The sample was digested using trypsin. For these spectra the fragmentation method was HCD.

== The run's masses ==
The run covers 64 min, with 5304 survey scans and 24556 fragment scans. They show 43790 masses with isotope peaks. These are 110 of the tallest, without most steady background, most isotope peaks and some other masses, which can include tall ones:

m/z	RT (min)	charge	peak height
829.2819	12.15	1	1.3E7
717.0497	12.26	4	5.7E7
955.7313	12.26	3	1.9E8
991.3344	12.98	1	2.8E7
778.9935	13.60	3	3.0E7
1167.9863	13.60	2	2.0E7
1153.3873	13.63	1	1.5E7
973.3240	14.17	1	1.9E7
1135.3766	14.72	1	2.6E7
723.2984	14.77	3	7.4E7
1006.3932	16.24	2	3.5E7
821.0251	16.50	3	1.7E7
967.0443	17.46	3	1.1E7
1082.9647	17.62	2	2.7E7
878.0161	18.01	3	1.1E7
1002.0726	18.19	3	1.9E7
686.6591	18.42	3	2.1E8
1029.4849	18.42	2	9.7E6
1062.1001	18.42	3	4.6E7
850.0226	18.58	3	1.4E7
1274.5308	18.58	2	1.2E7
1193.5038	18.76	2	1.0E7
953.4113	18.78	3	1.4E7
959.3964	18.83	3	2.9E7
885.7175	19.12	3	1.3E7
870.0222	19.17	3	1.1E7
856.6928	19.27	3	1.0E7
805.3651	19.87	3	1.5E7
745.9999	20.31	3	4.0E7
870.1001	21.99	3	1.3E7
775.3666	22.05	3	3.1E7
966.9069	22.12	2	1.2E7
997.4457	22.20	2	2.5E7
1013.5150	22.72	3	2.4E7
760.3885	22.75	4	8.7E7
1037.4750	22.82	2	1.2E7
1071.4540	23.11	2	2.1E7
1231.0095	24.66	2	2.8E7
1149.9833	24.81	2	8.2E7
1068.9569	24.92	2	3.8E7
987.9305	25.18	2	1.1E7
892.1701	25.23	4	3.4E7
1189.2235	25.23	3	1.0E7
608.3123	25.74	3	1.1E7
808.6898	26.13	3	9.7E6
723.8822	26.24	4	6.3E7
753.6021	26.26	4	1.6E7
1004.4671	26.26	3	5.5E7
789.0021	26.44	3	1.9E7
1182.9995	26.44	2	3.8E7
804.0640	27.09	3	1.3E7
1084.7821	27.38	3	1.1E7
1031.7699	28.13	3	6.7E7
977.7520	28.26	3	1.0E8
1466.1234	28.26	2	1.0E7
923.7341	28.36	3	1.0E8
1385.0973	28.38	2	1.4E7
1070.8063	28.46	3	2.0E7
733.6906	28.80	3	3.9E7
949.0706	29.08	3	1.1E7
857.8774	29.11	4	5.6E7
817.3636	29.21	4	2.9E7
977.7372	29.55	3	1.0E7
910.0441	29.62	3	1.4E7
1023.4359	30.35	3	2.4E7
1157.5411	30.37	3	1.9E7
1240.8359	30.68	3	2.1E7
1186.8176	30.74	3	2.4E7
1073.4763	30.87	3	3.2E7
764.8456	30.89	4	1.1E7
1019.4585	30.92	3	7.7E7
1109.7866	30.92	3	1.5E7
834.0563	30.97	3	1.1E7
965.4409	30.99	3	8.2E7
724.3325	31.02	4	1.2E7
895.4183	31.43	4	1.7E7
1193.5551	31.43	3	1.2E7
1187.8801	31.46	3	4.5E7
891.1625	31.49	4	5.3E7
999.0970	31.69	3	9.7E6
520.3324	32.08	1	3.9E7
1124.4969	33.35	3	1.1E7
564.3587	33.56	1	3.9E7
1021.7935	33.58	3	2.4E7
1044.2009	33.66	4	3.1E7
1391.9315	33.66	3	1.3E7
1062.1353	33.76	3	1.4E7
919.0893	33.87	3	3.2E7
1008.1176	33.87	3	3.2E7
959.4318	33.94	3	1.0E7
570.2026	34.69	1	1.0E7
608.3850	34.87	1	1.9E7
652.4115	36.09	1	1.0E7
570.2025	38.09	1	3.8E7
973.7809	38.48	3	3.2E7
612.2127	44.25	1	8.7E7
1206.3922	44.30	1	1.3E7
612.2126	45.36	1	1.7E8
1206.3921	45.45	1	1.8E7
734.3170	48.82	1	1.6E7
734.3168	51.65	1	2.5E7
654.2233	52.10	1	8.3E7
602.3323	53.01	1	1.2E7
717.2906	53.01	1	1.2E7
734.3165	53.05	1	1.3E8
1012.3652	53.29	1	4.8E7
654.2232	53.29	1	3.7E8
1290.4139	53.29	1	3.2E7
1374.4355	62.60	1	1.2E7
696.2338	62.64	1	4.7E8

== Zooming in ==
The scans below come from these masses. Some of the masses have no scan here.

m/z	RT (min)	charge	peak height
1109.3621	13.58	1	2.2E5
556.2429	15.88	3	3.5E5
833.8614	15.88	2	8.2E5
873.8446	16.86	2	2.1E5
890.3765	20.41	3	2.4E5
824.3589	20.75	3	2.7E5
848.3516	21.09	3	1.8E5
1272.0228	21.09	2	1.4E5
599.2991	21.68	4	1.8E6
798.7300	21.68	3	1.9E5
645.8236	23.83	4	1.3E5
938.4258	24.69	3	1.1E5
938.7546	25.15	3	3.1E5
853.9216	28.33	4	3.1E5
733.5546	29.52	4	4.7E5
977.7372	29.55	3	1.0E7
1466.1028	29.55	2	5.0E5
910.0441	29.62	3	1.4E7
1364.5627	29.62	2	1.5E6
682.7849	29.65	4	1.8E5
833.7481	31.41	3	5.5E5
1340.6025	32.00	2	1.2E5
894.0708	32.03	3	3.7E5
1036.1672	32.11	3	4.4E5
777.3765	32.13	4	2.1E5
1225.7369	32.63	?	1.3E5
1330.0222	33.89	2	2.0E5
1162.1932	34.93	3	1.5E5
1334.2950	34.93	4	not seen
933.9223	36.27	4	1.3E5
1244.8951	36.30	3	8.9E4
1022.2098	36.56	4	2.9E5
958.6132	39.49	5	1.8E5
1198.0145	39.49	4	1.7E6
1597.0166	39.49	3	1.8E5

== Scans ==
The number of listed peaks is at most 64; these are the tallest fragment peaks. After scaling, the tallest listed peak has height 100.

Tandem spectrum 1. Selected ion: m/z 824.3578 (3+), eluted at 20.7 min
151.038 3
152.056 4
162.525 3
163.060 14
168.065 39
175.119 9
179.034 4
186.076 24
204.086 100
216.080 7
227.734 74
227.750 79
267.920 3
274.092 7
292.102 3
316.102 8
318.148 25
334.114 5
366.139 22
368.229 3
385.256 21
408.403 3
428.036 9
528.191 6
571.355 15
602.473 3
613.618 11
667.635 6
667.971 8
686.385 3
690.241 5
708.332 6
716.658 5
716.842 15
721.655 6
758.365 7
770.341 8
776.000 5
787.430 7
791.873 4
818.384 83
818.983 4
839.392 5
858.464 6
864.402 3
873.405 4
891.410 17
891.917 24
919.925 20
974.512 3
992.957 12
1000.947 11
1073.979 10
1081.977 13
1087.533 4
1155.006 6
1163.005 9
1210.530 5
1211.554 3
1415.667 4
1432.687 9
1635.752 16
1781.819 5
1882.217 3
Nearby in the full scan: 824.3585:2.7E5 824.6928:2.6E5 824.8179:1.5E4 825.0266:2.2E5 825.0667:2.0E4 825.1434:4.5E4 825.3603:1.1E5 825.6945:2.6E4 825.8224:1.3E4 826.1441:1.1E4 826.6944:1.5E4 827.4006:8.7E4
Rank 1: GC(cam)KDNATDSVPLR, glycosylated (about 1038 Da of glycan, composition uncertain)
Posterior probability: 90%
Matched peaks:
204.086,HexNAc oxonium
818.384,Y1++
168.065,HexNAc-2H2O oxonium
186.076,HexNAc-H2O oxonium
891.917,Y1+Fuc++ isotope
366.139,HexHexNAc oxonium
385.256,y(3)
919.925,Y2++
891.410,Y1+Fuc++
1635.752,Y1
571.355,y(5)
716.842,Y0++
1081.977,Y4++
992.957,Y2+Fuc++
1000.947,Y3++
613.618,Y2+++
1432.687,Y0
175.119,y(1)
1163.005,Y5++
667.971,Y3+++ isotope
787.430,y(7)
721.655,Y4+++
667.635,Y3+++
858.464,y(8)
528.191,Hex2HexNAc oxonium
1781.819,Y1+Fuc
1087.533,y(10)
368.229,y(3)-NH3
686.385,y(6)

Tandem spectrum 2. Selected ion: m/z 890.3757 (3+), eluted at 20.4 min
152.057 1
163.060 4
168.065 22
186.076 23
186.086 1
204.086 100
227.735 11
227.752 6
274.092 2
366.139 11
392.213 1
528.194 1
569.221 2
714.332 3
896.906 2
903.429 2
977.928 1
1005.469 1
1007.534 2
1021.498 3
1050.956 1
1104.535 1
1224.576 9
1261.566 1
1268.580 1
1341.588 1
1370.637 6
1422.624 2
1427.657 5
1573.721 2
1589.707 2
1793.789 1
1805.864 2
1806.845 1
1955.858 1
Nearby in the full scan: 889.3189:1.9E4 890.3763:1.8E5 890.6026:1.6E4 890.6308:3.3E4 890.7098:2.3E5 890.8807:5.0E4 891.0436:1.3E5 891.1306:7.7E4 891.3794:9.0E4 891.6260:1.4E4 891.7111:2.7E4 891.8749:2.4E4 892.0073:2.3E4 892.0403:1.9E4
Rank 1: unassigned

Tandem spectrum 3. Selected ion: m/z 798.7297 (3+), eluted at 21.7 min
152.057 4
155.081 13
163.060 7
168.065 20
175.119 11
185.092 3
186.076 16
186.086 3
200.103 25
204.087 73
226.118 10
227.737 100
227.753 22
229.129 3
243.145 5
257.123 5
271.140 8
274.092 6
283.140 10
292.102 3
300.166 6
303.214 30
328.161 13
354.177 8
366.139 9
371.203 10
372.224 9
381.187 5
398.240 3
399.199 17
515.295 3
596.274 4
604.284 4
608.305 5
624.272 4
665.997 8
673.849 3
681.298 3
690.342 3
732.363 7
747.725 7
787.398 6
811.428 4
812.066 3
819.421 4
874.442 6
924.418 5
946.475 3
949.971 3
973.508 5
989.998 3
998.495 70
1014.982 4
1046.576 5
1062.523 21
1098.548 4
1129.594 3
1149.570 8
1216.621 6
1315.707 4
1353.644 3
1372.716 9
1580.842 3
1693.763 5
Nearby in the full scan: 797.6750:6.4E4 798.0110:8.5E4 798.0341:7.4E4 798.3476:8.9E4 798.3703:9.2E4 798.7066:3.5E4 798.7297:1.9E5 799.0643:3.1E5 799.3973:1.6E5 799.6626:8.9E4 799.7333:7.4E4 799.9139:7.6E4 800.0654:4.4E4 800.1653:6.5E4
Rank 1: GAAAGAPSSSGAHGVSGVVSGGSAPDKR
Posterior probability: 99%
Matched peaks:
998.495,y(22)++
303.214,y(2)
200.103,b(3)
1062.523,y(24)++
399.199,b(6)
328.161,b(5)
175.119,y(1)
371.203,a(6)
226.118,int(GAP)
1372.716,y(15)
271.140,b(4)
732.363,y(25)+++
874.442,y(9)
787.398,y(8)
1216.621,y(13)
300.166,a(5)
381.187,b(6)-H2O
243.145,a(4)
973.508,y(10)
819.421,y(18)++
1315.707,y(14)
949.971,y(21)++
515.295,y(4)
1129.594,y(12)

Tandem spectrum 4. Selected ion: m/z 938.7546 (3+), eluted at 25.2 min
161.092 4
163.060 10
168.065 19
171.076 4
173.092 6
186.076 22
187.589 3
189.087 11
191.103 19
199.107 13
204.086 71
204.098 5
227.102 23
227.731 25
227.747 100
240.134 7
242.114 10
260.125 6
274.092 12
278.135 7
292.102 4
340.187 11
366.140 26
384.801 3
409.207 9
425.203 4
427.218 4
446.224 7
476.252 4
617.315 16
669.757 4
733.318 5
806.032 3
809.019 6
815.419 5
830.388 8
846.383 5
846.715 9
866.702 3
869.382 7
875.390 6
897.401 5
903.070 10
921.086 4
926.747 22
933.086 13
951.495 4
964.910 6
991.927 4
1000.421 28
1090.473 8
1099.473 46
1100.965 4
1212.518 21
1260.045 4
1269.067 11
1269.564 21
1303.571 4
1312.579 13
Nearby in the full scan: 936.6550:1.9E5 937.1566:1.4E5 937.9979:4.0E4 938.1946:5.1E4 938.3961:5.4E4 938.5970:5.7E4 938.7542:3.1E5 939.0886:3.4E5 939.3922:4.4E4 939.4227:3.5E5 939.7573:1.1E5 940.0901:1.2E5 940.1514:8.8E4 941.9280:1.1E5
Rank 1: KESTPATN(deam)GC(cam)TGDANGHTQAPTPELSTA
Posterior probability: 85%
Lower-ranked matches: other (15%)
Matched peaks:
1099.473,b(22)++
1000.421,b(20)++
1269.564,b(25)++ isotope
1212.518,b(24)++
191.103,y(2)
617.315,y(6)
1312.579,b(26)++
933.086,precursor-NH3+++
1269.067,b(25)++
340.187,int(PEL)
830.388,b(8)
1090.473,b(22)-H2O++
278.135,y(3)
446.224,b(4)
240.134,b(2)-H2O
964.910,b(19)++
173.092,b(3)++
260.125,y(3)-H2O
815.419,y(8)
427.218,int(PELS)
1100.965,y(22)++
1303.571,b(26)-H2O++
1260.045,b(25)-H2O++
425.203,int(PTPE)

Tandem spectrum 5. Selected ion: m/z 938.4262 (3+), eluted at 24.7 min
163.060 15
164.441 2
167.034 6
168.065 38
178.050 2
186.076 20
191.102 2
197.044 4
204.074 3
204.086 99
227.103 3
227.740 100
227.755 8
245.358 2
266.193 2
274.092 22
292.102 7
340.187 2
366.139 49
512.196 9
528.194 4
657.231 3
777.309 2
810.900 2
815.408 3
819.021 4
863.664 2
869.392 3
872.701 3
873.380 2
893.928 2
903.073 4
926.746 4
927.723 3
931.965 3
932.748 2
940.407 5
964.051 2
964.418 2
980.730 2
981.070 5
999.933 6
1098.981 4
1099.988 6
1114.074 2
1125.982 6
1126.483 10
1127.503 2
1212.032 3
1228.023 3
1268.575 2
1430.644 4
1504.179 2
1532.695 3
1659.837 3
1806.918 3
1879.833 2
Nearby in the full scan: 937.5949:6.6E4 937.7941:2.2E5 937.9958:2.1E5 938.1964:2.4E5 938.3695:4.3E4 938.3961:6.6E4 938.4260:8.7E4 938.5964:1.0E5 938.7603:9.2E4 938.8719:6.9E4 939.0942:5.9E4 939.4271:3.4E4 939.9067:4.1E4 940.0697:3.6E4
Against scan 4, this peptide measures about 0.99 Da lighter. Shared peaks include that scan's y(2) and y(8). Shifted by that mass, divided by the ion's charge: that scan's b(19)++ to 964.418, b(20)++ to 999.933, b(22)++ to 1098.981, b(24)++ to 1212.032, b(25)++ to 1268.575.
Rank 1: KESTPATNGC(cam)TGDANGHTQAPTPELSTA
Posterior probability: 60%
Lower-ranked matches: other (40%)
Matched peaks:
999.933,b(20)++
1098.981,b(22)++
869.392,b(9)-NH3
1212.032,b(24)++
815.408,y(8)
964.418,b(19)++
191.102,y(2)
1268.575,b(25)++
932.748,precursor-NH3+++

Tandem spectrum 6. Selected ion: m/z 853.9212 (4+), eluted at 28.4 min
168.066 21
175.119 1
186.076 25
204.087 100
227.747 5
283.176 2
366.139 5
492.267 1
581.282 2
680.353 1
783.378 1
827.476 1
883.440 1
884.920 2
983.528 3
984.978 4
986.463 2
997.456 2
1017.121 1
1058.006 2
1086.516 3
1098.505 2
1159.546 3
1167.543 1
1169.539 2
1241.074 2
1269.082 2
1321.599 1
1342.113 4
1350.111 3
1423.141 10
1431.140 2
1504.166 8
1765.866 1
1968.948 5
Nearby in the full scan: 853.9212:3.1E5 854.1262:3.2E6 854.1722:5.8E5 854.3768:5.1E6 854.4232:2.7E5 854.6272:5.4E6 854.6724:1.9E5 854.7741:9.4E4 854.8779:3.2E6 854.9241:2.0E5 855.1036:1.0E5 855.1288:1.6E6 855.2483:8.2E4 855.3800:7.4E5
Rank 1: KVLDGLTASSPGSGSSSGSNSGGAGSGSVHPGGTAGVLR
Posterior probability: 60%
Lower-ranked matches: other (40%)
Matched peaks:
1968.948,y(23)
1342.113,b(31)++
984.978,y(23)++
986.463,y(35)+++
827.476,y(9)
175.119,y(1)

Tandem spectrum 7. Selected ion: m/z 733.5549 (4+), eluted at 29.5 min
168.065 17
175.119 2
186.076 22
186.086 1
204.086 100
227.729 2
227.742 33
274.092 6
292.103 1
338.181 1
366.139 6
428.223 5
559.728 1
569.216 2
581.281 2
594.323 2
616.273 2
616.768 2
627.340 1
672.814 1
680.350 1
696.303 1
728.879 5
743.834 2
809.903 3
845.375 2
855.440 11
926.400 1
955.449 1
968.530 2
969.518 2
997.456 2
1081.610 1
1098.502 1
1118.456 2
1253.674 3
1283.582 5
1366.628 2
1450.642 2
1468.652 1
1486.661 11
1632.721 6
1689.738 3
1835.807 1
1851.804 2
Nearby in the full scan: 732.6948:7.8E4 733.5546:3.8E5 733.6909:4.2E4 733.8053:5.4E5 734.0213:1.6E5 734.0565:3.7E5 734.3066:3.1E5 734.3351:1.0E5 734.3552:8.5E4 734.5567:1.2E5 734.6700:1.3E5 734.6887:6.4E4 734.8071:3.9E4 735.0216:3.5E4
Rank 1: NATGMEVGWYR with an N-glycan of about 1648 Da, composition not settled
Posterior probability: 90%
Matched peaks:
204.086,HexNAc oxonium
186.076,HexNAc-H2O oxonium
168.065,HexNAc-2H2O oxonium
1486.661,Y1
366.139,HexHexNAc oxonium
1632.721,Y1+Fuc
1283.582,Y0
1689.738,Y2
581.281,y(4)
845.375,Y2++
1851.804,Y3
175.119,y(1)
743.834,Y1++
997.456,y(8)
1098.502,y(9)
186.086,b(2)
1835.807,Y2+Fuc
926.400,Y3++
338.181,y(2)
680.350,y(5)

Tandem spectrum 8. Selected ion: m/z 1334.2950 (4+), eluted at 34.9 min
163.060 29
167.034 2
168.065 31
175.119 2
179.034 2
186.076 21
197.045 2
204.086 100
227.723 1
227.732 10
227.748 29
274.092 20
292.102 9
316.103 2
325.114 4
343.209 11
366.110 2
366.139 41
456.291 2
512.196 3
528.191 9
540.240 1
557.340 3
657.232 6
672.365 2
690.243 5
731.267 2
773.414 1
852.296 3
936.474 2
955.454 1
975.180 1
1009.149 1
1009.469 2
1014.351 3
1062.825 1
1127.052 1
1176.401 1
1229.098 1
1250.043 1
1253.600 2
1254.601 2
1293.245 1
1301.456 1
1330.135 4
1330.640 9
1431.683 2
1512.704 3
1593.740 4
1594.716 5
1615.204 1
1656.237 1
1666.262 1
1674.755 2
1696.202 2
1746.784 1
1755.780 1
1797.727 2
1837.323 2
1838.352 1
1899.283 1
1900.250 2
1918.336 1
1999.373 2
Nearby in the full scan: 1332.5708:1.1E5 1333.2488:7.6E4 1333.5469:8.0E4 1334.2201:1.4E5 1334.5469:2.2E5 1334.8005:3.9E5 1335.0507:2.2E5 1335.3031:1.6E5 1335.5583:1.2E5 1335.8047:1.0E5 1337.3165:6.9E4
Rank 1: ESGANVTGFQLVNYTDTIPAR with an N-glycan of about 3081 Da, composition not settled
Posterior probability: 90%
Matched peaks:
204.086,HexNAc oxonium
366.139,HexHexNAc oxonium
168.065,HexNAc-2H2O oxonium
186.076,HexNAc-H2O oxonium
274.092,NeuAc-H2O oxonium
343.209,y(3)
528.191,Hex2HexNAc oxonium
1330.640,Y2++ isotope
292.102,NeuAc oxonium
657.232,HexHexNAcNeuAc oxonium
1330.135,Y2++
512.196,HexHexNAcFuc oxonium
557.340,y(5)
175.119,y(1)
936.474,y(8)
456.291,y(4)
672.365,y(6)
773.414,y(7)
1127.052,Y0++
540.240,b(6)-H2O

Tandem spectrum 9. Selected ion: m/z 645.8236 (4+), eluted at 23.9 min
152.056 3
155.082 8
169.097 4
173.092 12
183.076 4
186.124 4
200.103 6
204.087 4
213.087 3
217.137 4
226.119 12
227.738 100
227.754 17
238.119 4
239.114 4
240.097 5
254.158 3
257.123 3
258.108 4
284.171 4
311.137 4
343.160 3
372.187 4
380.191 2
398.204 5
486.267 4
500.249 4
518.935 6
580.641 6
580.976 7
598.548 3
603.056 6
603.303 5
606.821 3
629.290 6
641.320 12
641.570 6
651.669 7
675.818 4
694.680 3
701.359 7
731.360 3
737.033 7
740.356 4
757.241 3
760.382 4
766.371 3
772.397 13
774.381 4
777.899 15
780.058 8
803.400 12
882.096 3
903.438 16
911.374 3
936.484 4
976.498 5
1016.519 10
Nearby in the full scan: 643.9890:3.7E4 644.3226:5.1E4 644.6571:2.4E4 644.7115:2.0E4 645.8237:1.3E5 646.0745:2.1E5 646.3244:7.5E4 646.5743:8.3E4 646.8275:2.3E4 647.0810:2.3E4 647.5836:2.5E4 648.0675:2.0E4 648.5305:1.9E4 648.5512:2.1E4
Rank 1: ATAQQEPDGKPASSPVIMASQTTHK
Posterior probability: 99%
Matched peaks:
903.438,y(8)
777.899,y(15)++
772.397,y(7)
226.119,b(3)-H2O
173.092,b(2)
803.400,y(23)+++
1016.519,y(9)
155.082,b(2)-H2O
580.976,y(17)+++ isotope
701.359,y(6)
737.033,y(21)+++
629.290,b(6)
200.103,int(AQ)
641.570,precursor-NH3++++
580.641,y(17)+++
518.935,y(15)+++
976.498,y(19)++
398.204,int(PDGK)
240.097,int(QE-H2O)
372.187,b(4)
486.267,y(4)
258.108,int(QE)
500.249,b(5)
186.124,int(GK)
284.171,y(2)
169.097,int(PA)
239.114,int(TH)
675.818,b(14)-H2O++
774.381,b(16)-NH3++
213.087,int(PD)
257.123,int(QQ)
606.821,y(11)++
343.160,int(PASS)

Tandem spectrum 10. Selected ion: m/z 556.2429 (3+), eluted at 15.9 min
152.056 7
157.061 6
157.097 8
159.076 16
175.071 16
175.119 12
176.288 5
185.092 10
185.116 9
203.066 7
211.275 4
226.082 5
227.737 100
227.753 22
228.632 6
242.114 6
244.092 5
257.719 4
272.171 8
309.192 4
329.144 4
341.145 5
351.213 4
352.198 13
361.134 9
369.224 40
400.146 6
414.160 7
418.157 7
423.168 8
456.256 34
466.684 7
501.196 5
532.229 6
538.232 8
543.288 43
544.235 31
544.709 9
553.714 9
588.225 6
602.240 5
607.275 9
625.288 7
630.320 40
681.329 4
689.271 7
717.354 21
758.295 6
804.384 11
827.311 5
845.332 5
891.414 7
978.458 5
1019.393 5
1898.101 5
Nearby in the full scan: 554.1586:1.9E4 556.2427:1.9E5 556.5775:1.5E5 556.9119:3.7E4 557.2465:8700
Rank 1: ASDSGPSSSSSSSSSPPR
Posterior probability: 99%
Matched peaks:
543.288,y(5)
369.224,y(3)
630.320,y(6)
456.256,y(4)
717.354,y(7)
175.071,int(SS)
159.076,b(2)
352.198,y(3)-NH3
175.119,y(1)
804.384,y(8)
185.092,int(PS)
185.116,y(3)++
361.134,b(4)
157.097,int(PS-CO)
272.171,y(2)
891.414,y(9)
418.157,b(5)
203.066,int(SD)
625.288,y(13)++
689.271,b(8)
400.146,b(5)-H2O
242.114,int(SGP)
157.061,int(SS-H2O)
228.632,y(4)++
758.295,b(9)-H2O
1019.393,b(12)-H2O
602.240,b(7)
845.332,b(10)-H2O
329.144,int(SGPS)
351.213,y(3)-H2O

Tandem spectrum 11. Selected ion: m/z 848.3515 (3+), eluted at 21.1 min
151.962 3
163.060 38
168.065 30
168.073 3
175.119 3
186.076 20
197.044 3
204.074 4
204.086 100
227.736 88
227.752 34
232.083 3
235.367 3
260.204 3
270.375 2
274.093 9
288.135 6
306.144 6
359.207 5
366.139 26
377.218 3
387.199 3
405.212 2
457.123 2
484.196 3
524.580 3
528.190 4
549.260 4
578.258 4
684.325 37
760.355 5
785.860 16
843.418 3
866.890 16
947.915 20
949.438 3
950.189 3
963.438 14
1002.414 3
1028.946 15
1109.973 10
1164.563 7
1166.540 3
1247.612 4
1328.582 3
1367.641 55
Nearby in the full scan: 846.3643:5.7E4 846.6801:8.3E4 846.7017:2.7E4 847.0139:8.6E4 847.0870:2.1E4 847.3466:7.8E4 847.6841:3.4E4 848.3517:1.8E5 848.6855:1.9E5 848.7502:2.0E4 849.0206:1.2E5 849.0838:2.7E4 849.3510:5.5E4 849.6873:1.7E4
Rank 1: FGTVPN(HexNAc2Hex6)GSTER
Posterior probability: 90%
Matched peaks:
204.086,HexNAc oxonium
1367.641,Y1
684.325,Y1++
168.065,HexNAc-2H2O oxonium
366.139,HexHexNAc oxonium
947.915,Y4++
186.076,HexNAc-H2O oxonium
785.860,Y2++
866.890,Y3++
1028.946,Y5++
1164.563,Y0
306.144,b(3)
288.135,b(3)-H2O
760.355,b(8)
528.190,Hex2HexNAc oxonium
578.258,Y3+++
549.260,y(5)
175.119,y(1)
377.218,a(4)
387.199,b(4)-H2O
405.212,b(4)

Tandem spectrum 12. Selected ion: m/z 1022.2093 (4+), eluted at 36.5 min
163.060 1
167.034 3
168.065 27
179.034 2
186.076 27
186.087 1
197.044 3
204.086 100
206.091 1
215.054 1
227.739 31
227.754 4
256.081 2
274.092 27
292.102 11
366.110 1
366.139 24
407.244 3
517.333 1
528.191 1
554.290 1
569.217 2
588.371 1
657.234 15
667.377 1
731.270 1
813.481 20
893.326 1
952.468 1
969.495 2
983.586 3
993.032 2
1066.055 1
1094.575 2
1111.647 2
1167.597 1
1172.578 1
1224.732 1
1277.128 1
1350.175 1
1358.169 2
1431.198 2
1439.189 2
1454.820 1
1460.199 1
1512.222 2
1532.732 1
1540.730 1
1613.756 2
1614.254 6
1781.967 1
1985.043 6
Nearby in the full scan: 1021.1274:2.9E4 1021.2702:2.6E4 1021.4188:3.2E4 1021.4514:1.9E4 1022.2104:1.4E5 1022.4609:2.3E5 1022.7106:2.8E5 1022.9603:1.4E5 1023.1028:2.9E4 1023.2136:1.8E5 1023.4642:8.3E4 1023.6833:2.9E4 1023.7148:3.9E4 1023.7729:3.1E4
Rank 1: NN(HexNAc6Hex4Fuc1NeuAc1)VTEIQGIPGAASGLIK
Posterior probability: 90%
Matched peaks:
204.086,HexNAc oxonium
274.092,NeuAc-H2O oxonium
168.065,HexNAc-2H2O oxonium
186.076,HexNAc-H2O oxonium
366.139,HexHexNAc oxonium
813.481,y(9)
657.234,HexHexNAcNeuAc oxonium
292.102,NeuAc oxonium
1985.043,Y1
407.244,y(9)++
983.586,y(11)
969.495,b(9)
993.032,Y1++
1111.647,y(12)
1094.575,Y2++
528.191,Hex2HexNAc oxonium
1781.967,Y0
588.371,y(6)
517.333,y(5)
1454.820,y(15)
1167.597,Y2+Fuc++
952.468,b(9)-NH3
1224.732,y(13)
1066.055,Y1+Fuc++
186.087,int(QG)

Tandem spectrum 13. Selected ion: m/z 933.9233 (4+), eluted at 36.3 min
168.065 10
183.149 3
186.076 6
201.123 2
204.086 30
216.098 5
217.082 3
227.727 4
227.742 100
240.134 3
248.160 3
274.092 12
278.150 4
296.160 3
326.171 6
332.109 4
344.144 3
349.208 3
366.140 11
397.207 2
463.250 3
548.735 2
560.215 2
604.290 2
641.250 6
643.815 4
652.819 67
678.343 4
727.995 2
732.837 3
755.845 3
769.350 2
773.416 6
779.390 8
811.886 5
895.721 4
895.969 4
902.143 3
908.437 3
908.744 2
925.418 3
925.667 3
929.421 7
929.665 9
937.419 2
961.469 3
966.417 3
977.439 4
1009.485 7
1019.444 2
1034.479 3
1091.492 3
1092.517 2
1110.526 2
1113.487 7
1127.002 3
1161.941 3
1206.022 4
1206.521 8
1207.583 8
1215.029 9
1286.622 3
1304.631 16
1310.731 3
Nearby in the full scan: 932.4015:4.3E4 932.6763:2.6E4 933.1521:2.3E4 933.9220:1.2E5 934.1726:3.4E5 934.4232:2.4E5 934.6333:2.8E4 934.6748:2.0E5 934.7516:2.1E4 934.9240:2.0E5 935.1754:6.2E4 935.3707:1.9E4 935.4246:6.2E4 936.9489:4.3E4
Rank 1: NTEKPGQDQDPIDALSEDLDSC(cam)PPTTETSQNTTK
Posterior probability: 99%
Matched peaks:
652.819,y(12)++
1304.631,y(12)
1215.029,b(22)++
929.665,precursor-NH3++++
1207.583,y(11)
1206.521,b(22)-NH3++
779.390,y(7)
929.421,precursor-H2O++++
1113.487,b(10)
1009.485,y(9)
641.250,int(PGQDQD)
326.171,int(DPI)
216.098,b(2)
811.886,b(15)++
643.815,y(12)-H2O++
678.343,y(6)
332.109,int(SED)
977.439,b(18)++
1206.022,b(22)-H2O++
248.160,y(2)
908.437,y(8)
1091.492,b(20)++
732.837,y(13)++
296.160,y(5)++
1286.622,y(12)-H2O
217.082,int(SE)
344.144,int(DLD)
463.250,y(4)
349.208,y(3)
201.123,int(LS)
548.735,b(10)-NH3++
397.207,int(PIDA)
1110.526,y(10)
1092.517,y(10)-H2O
604.290,y(11)++

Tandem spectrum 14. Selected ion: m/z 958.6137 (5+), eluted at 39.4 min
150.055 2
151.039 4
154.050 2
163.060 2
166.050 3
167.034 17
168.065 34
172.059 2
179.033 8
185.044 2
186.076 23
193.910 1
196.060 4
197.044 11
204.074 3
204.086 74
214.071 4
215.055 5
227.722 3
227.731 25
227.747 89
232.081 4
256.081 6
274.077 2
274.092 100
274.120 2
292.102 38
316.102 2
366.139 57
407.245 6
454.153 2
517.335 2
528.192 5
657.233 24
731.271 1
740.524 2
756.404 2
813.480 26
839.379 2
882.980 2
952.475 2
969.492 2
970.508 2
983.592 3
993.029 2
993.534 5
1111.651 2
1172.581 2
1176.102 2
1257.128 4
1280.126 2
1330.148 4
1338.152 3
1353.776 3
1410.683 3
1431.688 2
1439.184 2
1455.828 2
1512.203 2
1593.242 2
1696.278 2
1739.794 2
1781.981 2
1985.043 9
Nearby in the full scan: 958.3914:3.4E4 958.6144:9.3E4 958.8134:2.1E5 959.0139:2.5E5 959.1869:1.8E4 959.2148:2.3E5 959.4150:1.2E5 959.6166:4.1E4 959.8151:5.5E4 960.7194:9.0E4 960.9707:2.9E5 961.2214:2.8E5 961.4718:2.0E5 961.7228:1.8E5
Rank 1: NNVTEIQGIPGAASGLIK, glycosylated (about 3007 Da of glycan, composition uncertain)
Posterior probability: 90%
Matched peaks:
274.092,NeuAc-H2O oxonium
204.086,HexNAc oxonium
366.139,HexHexNAc oxonium
292.102,NeuAc oxonium
168.065,HexNAc-2H2O oxonium
813.480,y(9)
657.233,HexHexNAcNeuAc oxonium
186.076,HexNAc-H2O oxonium
1985.043,Y1
407.245,y(9)++
528.192,Hex2HexNAc oxonium
983.592,y(11)
1353.776,y(14)
1111.651,y(12)
993.029,Y1++
969.492,b(9)
517.335,y(5)
952.475,b(9)-NH3
839.379,b(8)-NH3
1781.981,Y0

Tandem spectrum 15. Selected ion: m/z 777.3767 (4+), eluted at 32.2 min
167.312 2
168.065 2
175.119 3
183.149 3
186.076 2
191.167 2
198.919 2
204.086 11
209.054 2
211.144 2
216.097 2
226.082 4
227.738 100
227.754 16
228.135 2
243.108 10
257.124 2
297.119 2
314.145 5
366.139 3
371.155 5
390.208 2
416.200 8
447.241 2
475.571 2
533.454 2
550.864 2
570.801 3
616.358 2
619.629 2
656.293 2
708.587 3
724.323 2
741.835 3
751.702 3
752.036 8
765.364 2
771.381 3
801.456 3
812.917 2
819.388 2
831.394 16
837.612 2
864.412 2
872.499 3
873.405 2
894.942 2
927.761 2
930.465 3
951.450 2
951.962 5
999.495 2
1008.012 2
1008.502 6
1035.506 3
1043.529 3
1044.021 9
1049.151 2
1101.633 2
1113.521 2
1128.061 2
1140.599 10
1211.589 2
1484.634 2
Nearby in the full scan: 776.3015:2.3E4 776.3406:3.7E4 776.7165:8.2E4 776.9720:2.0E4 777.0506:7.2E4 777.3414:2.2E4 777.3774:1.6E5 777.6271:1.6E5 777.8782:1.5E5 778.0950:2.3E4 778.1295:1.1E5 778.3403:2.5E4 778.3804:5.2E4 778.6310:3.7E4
Rank 1: DSPAPQQQTNMGGGIVEQQPIVPTQDSQR
Posterior probability: 90%
Matched peaks:
831.394,y(7)
1140.599,y(10)
416.200,y(7)++
371.155,b(4)
570.801,y(10)++
930.465,y(8)
175.119,y(1)
724.323,b(7)
1128.061,y(21)++
812.917,y(14)++
390.208,y(3)

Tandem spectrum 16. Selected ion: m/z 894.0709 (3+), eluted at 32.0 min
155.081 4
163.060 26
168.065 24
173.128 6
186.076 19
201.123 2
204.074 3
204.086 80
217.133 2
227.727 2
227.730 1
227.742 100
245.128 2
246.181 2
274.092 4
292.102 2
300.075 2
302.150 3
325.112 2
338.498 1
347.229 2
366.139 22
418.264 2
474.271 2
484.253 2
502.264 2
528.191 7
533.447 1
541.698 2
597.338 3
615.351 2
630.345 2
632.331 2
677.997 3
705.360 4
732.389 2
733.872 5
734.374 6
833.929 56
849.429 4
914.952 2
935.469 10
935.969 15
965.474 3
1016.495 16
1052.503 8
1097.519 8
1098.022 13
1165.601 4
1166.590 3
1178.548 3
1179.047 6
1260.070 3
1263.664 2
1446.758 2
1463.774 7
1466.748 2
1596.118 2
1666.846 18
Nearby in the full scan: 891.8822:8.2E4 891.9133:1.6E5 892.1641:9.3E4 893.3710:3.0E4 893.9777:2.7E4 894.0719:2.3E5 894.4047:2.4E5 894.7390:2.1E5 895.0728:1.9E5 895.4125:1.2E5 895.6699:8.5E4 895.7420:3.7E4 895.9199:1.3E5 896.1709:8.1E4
Rank 1: SLGPFLSTENATVK carrying about 1216 Da of N-glycan of unsettled composition
Posterior probability: 90%
Matched peaks:
204.086,HexNAc oxonium
833.929,Y1++
168.065,HexNAc-2H2O oxonium
366.139,HexHexNAc oxonium
186.076,HexNAc-H2O oxonium
1666.846,Y1
1016.495,Y3++
935.969,Y2++ isotope
1098.022,Y4++ isotope
935.469,Y2++
1097.519,Y4++
528.191,Hex2HexNAc oxonium
1463.774,Y0
173.128,a(2)
1179.047,Y5++ isotope
849.429,y(8)
155.081,int(GP)
302.150,int(GPF)
677.997,Y3+++
597.338,b(6)-H2O
1178.548,Y5++
246.181,y(2)
502.264,b(5)
217.133,int(PF-CO)
245.128,int(PF)
632.331,y(12)++
418.264,y(4)
615.351,b(6)
347.229,y(3)
1263.664,y(12)
484.253,b(5)-H2O
732.389,Y0++
201.123,b(2)
474.271,a(5)

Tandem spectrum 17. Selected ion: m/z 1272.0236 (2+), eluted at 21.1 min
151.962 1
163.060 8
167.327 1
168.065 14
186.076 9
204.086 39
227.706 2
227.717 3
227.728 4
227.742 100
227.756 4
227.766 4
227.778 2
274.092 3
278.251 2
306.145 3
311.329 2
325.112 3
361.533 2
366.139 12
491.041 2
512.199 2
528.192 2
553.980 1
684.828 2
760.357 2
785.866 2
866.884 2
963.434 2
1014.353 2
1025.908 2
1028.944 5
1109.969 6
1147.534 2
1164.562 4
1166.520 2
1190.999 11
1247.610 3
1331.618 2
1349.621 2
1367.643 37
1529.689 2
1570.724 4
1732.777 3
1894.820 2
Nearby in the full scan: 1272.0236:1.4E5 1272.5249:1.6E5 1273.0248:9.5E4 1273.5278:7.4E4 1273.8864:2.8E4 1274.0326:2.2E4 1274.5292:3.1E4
Rank 1: FGTVPNGSTER, glycosylated (about 1378 Da of glycan, composition uncertain)
Posterior probability: 90%
Matched peaks:
204.086,HexNAc oxonium
1367.643,Y1
168.065,HexNAc-2H2O oxonium
366.139,HexHexNAc oxonium
186.076,HexNAc-H2O oxonium
1028.944,Y5++
1570.724,Y2
1164.562,Y0
306.145,b(3)
1732.777,Y3
760.357,b(8)
528.192,Hex2HexNAc oxonium
785.866,Y2++
1894.820,Y4
866.884,Y3++

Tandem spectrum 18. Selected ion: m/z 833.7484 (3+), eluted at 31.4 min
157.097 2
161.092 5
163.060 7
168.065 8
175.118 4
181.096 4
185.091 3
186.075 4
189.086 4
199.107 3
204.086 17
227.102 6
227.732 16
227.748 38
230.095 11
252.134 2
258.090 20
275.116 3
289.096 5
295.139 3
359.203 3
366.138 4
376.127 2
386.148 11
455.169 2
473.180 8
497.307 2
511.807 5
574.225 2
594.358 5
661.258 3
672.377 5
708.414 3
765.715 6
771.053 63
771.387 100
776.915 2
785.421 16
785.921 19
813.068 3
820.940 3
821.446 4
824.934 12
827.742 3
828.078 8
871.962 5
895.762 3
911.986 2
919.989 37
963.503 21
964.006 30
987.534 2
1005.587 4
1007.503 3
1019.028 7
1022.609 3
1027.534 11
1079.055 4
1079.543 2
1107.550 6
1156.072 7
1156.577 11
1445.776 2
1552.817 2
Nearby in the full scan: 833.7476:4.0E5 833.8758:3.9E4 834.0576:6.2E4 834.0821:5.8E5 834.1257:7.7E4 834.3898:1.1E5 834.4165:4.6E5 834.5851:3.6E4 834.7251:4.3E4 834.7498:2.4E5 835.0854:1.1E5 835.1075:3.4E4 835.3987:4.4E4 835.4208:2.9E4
Rank 1: TSPC(cam)QSPTAPEYSAPSLPIRPSR
Posterior probability: 99%
Matched peaks:
771.387,y(21)+++ isotope
771.053,y(21)+++
919.989,y(17)++
964.006,y(18)++ isotope
963.503,y(18)++
785.921,y(14)++ isotope
785.421,y(14)++
1156.577,y(21)++ isotope
1027.534,y(19)++
386.148,int(PC(cam)Q)
473.180,int(SPC(cam)Q)
828.078,precursor-H2O+++ isotope
1019.028,y(19)-NH3++
1156.072,y(21)++
1107.550,y(20)++
161.092,a(2)
511.807,y(9)++
672.377,y(12)++
821.446,y(15)++ isotope
1005.587,y(9)-NH3
175.118,y(1)
189.086,b(2)
820.940,y(15)++
827.742,precursor-H2O+++
708.414,y(6)-NH3
661.258,b(6)
359.203,y(3)
1022.609,y(9)
376.127,int(C(cam)QS)
1552.817,y(14)-NH3
574.225,b(5)
776.915,y(14)-NH3++

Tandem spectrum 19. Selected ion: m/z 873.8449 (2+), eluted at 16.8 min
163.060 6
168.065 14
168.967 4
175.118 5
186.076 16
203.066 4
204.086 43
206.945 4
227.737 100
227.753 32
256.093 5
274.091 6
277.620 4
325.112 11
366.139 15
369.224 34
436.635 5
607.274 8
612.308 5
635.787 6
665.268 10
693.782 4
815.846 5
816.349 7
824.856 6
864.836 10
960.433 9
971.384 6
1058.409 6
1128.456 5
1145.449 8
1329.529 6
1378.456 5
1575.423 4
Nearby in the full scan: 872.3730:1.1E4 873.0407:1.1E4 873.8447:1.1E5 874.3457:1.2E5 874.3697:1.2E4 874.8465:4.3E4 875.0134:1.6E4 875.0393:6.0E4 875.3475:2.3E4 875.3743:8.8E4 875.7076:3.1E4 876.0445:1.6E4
Relative to scan 10, the neutral mass is about 79.97 Da heavier. Shared peaks include that scan's y(1) and y(3). Moved by the same mass, divided by the ion's charge: scan 10's y(9) to 971.384, y(13)++ to 665.268.
Rank 1: ASDSGPSSSSSSSSS(ph)PPR
Posterior probability: 60%
Lower-ranked matches: ASDSGPSSSSSSS(ph)SSPPR (15%); ASDSGPSSSSSSSS(ph)SPPR (10%); other (15%)
These differ only in where the modification sits.
Matched peaks for the first candidate:
369.224,y(3)
665.268,y(13)++
864.836,precursor-H2O++
960.433,y(10)-H3PO4
1145.449,y(11)
971.384,y(9)
1329.529,y(13)
824.856,precursor-H3PO4++
1058.409,y(10)
175.118,y(1)
1378.456,b(15)
256.093,b(3)-H2O
612.308,y(6)-H3PO4
693.782,y(14)++

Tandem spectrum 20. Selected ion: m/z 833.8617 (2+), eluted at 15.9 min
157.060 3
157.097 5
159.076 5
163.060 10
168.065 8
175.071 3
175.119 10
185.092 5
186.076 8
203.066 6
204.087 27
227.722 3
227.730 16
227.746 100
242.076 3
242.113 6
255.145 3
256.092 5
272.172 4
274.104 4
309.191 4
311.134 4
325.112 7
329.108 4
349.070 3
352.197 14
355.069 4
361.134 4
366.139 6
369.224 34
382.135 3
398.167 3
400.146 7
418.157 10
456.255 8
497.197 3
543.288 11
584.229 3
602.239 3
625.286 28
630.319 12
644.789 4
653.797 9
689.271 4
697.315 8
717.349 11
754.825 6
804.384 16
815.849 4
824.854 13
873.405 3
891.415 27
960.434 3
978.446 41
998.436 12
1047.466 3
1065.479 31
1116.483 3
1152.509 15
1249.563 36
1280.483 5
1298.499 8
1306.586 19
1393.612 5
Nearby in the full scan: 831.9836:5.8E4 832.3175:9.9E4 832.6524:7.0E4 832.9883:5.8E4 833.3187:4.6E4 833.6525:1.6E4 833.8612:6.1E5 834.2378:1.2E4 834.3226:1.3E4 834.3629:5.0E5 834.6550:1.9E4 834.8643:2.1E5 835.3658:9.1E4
Same neutral mass as scan 10, at another charge and at about the same time. The peaks in common include scan 10's y(3), y(4), y(5), y(6), y(7), y(8), y(9) and y(13)++.
Rank 1: ASDSGPSSSSSSSSSPPR
Posterior probability: 99%
Matched peaks:
978.446,y(10)
1249.563,y(13)
369.224,y(3)
1065.479,y(11)
625.286,y(13)++
891.415,y(9)
1306.586,y(14)
804.384,y(8)
1152.509,y(12)
352.197,y(3)-NH3
824.854,precursor-H2O++
630.319,y(6)
717.349,y(7)
543.288,y(5)
418.157,b(5)
175.119,y(1)
653.797,y(14)++
697.315,y(15)++
456.255,y(4)
1298.499,b(15)
400.146,b(5)-H2O
203.066,int(SD)
242.113,int(SGP)
754.825,y(16)++
159.076,b(2)
256.092,b(3)-H2O
185.092,int(PS)
1280.483,b(15)-H2O
1393.612,y(15)
157.097,int(PS-CO)
274.104,b(3)
361.134,b(4)
272.172,y(2)
644.789,y(14)-H2O++
689.271,b(8)
255.145,y(2)-NH3
1047.466,y(11)-H2O
157.060,int(SS-H2O)
584.229,b(7)-H2O
602.239,b(7)
175.071,int(SS)
960.434,y(10)-H2O
873.405,y(9)-H2O
497.197,b(6)-H2O

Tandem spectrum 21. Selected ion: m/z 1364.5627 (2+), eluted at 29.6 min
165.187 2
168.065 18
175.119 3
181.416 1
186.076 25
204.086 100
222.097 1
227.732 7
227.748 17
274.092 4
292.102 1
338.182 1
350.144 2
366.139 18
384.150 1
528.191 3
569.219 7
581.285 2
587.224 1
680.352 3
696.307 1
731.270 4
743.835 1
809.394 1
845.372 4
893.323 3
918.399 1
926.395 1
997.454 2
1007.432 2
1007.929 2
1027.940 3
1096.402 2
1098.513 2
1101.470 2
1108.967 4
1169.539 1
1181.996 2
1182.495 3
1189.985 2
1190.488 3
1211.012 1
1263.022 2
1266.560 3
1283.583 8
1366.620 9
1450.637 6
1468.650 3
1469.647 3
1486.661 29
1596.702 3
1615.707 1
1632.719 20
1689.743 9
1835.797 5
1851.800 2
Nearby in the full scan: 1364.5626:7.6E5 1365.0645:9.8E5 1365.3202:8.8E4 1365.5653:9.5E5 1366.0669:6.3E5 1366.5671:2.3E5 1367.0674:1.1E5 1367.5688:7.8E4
Rank 1: NATGMEVGWYR, glycosylated (about 1445 Da of glycan, composition uncertain)
Posterior probability: 90%
Matched peaks:
204.086,HexNAc oxonium
1486.661,Y1
186.076,HexNAc-H2O oxonium
1632.719,Y1+Fuc
168.065,HexNAc-2H2O oxonium
366.139,HexHexNAc oxonium
1689.743,Y2
1283.583,Y0
1835.797,Y2+Fuc
845.372,Y2++
680.352,y(5)
175.119,y(1)
528.191,Hex2HexNAc oxonium
1851.800,Y3
1007.929,Y4++ isotope
1098.513,y(9)
997.454,y(8)
581.285,y(4)
1007.432,Y4++
926.395,Y3++
918.399,Y2+Fuc++
809.394,y(6)
1169.539,y(10)
743.835,Y1++
338.182,y(2)

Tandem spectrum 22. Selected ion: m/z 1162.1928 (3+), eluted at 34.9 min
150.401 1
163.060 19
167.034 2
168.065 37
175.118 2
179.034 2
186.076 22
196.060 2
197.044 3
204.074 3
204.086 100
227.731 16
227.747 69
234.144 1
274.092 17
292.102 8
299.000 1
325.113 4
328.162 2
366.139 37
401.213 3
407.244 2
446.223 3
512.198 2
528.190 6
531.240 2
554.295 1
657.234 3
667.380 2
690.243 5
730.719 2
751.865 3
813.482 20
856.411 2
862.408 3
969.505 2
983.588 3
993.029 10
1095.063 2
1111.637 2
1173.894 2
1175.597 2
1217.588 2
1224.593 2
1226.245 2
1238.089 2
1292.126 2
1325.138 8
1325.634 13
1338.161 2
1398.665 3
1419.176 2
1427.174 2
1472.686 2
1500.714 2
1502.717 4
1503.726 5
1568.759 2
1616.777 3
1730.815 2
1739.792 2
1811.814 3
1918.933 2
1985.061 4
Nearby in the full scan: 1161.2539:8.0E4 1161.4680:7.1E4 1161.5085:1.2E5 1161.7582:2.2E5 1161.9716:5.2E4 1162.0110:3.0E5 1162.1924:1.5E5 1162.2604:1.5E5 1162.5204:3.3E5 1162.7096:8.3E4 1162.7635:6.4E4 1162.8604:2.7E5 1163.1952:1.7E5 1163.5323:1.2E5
Rank 1: NNVTEIQGIPGAASGLIK plus an N-glycan near 1703 Da; its composition is open
Posterior probability: 90%
Matched peaks:
204.086,HexNAc oxonium
168.065,HexNAc-2H2O oxonium
366.139,HexHexNAc oxonium
186.076,HexNAc-H2O oxonium
813.482,y(9)
993.029,Y1++
528.190,Hex2HexNAc oxonium
1985.061,Y1
983.588,y(11)
856.411,b(8)
407.244,y(9)++
1175.597,Y3++
1111.637,y(12)
328.162,b(3)
969.505,b(9)

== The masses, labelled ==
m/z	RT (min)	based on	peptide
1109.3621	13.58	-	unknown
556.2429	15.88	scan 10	ASDSGPSSSSSSSSSPPR
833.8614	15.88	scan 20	ASDSGPSSSSSSSSSPPR
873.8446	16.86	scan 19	ASDSGPSSSSSSSSS(ph)PPR (site uncertain)
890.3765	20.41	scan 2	unknown
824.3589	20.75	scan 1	GC(cam)KDNATDSVPLR carrying about 1038 Da of N-glycan of unsettled composition
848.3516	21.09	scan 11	FGTVPN(HexNAc2Hex6)GSTER
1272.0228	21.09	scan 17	FGTVPNGSTER carrying about 1378 Da of N-glycan of unsettled composition
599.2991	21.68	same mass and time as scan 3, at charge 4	GAAAGAPSSSGAHGVSGVVSGGSAPDKR
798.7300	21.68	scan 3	GAAAGAPSSSGAHGVSGVVSGGSAPDKR
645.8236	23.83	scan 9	ATAQQEPDGKPASSPVIMASQTTHK
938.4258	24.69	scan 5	KESTPATNGC(cam)TGDANGHTQAPTPELSTA (uncertain)
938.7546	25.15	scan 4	KESTPATN(deam)GC(cam)TGDANGHTQAPTPELSTA
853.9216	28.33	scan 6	KVLDGLTASSPGSGSSSGSNSGGAGSGSVHPGGTAGVLR (uncertain)
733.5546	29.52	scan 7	NATGMEVGWYR carrying about 1648 Da of N-glycan of unsettled composition
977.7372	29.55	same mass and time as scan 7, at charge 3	NATGMEVGWYR plus an N-glycan near 1648 Da; its composition is open
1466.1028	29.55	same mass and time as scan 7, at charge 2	NATGMEVGWYR, glycosylated (about 1648 Da of glycan, composition uncertain)
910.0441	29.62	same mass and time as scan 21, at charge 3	NATGMEVGWYR carrying about 1445 Da of N-glycan of unsettled composition
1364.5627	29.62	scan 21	NATGMEVGWYR, glycosylated (about 1445 Da of glycan, composition uncertain)
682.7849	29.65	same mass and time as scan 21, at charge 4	NATGMEVGWYR carrying about 1445 Da of N-glycan of unsettled composition
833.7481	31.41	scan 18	TSPC(cam)QSPTAPEYSAPSLPIRPSR
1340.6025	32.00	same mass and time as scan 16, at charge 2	SLGPFLSTENATVK carrying about 1216 Da of N-glycan of unsettled composition
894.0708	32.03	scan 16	SLGPFLSTENATVK carrying about 1216 Da of N-glycan of unsettled composition
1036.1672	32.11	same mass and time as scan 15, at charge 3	DSPAPQQQTNMGGGIVEQQPIVPTQDSQR
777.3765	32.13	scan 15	DSPAPQQQTNMGGGIVEQQPIVPTQDSQR
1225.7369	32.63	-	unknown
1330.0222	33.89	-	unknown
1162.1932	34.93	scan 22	NNVTEIQGIPGAASGLIK carrying about 1703 Da of N-glycan of unsettled composition
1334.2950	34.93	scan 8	ESGANVTGFQLVNYTDTIPAR with an N-glycan of about 3081 Da, composition not settled
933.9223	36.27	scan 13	NTEKPGQDQDPIDALSEDLDSC(cam)PPTTETSQNTTK
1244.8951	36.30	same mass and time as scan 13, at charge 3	NTEKPGQDQDPIDALSEDLDSC(cam)PPTTETSQNTTK
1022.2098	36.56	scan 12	NN(HexNAc6Hex4Fuc1NeuAc1)VTEIQGIPGAASGLIK
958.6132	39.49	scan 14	NNVTEIQGIPGAASGLIK, glycosylated (about 3007 Da of glycan, composition uncertain)
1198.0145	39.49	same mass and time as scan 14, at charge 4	NNVTEIQGIPGAASGLIK plus an N-glycan near 3007 Da; its composition is open
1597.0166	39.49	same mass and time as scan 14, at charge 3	NNVTEIQGIPGAASGLIK with an N-glycan of about 3007 Da, composition not settled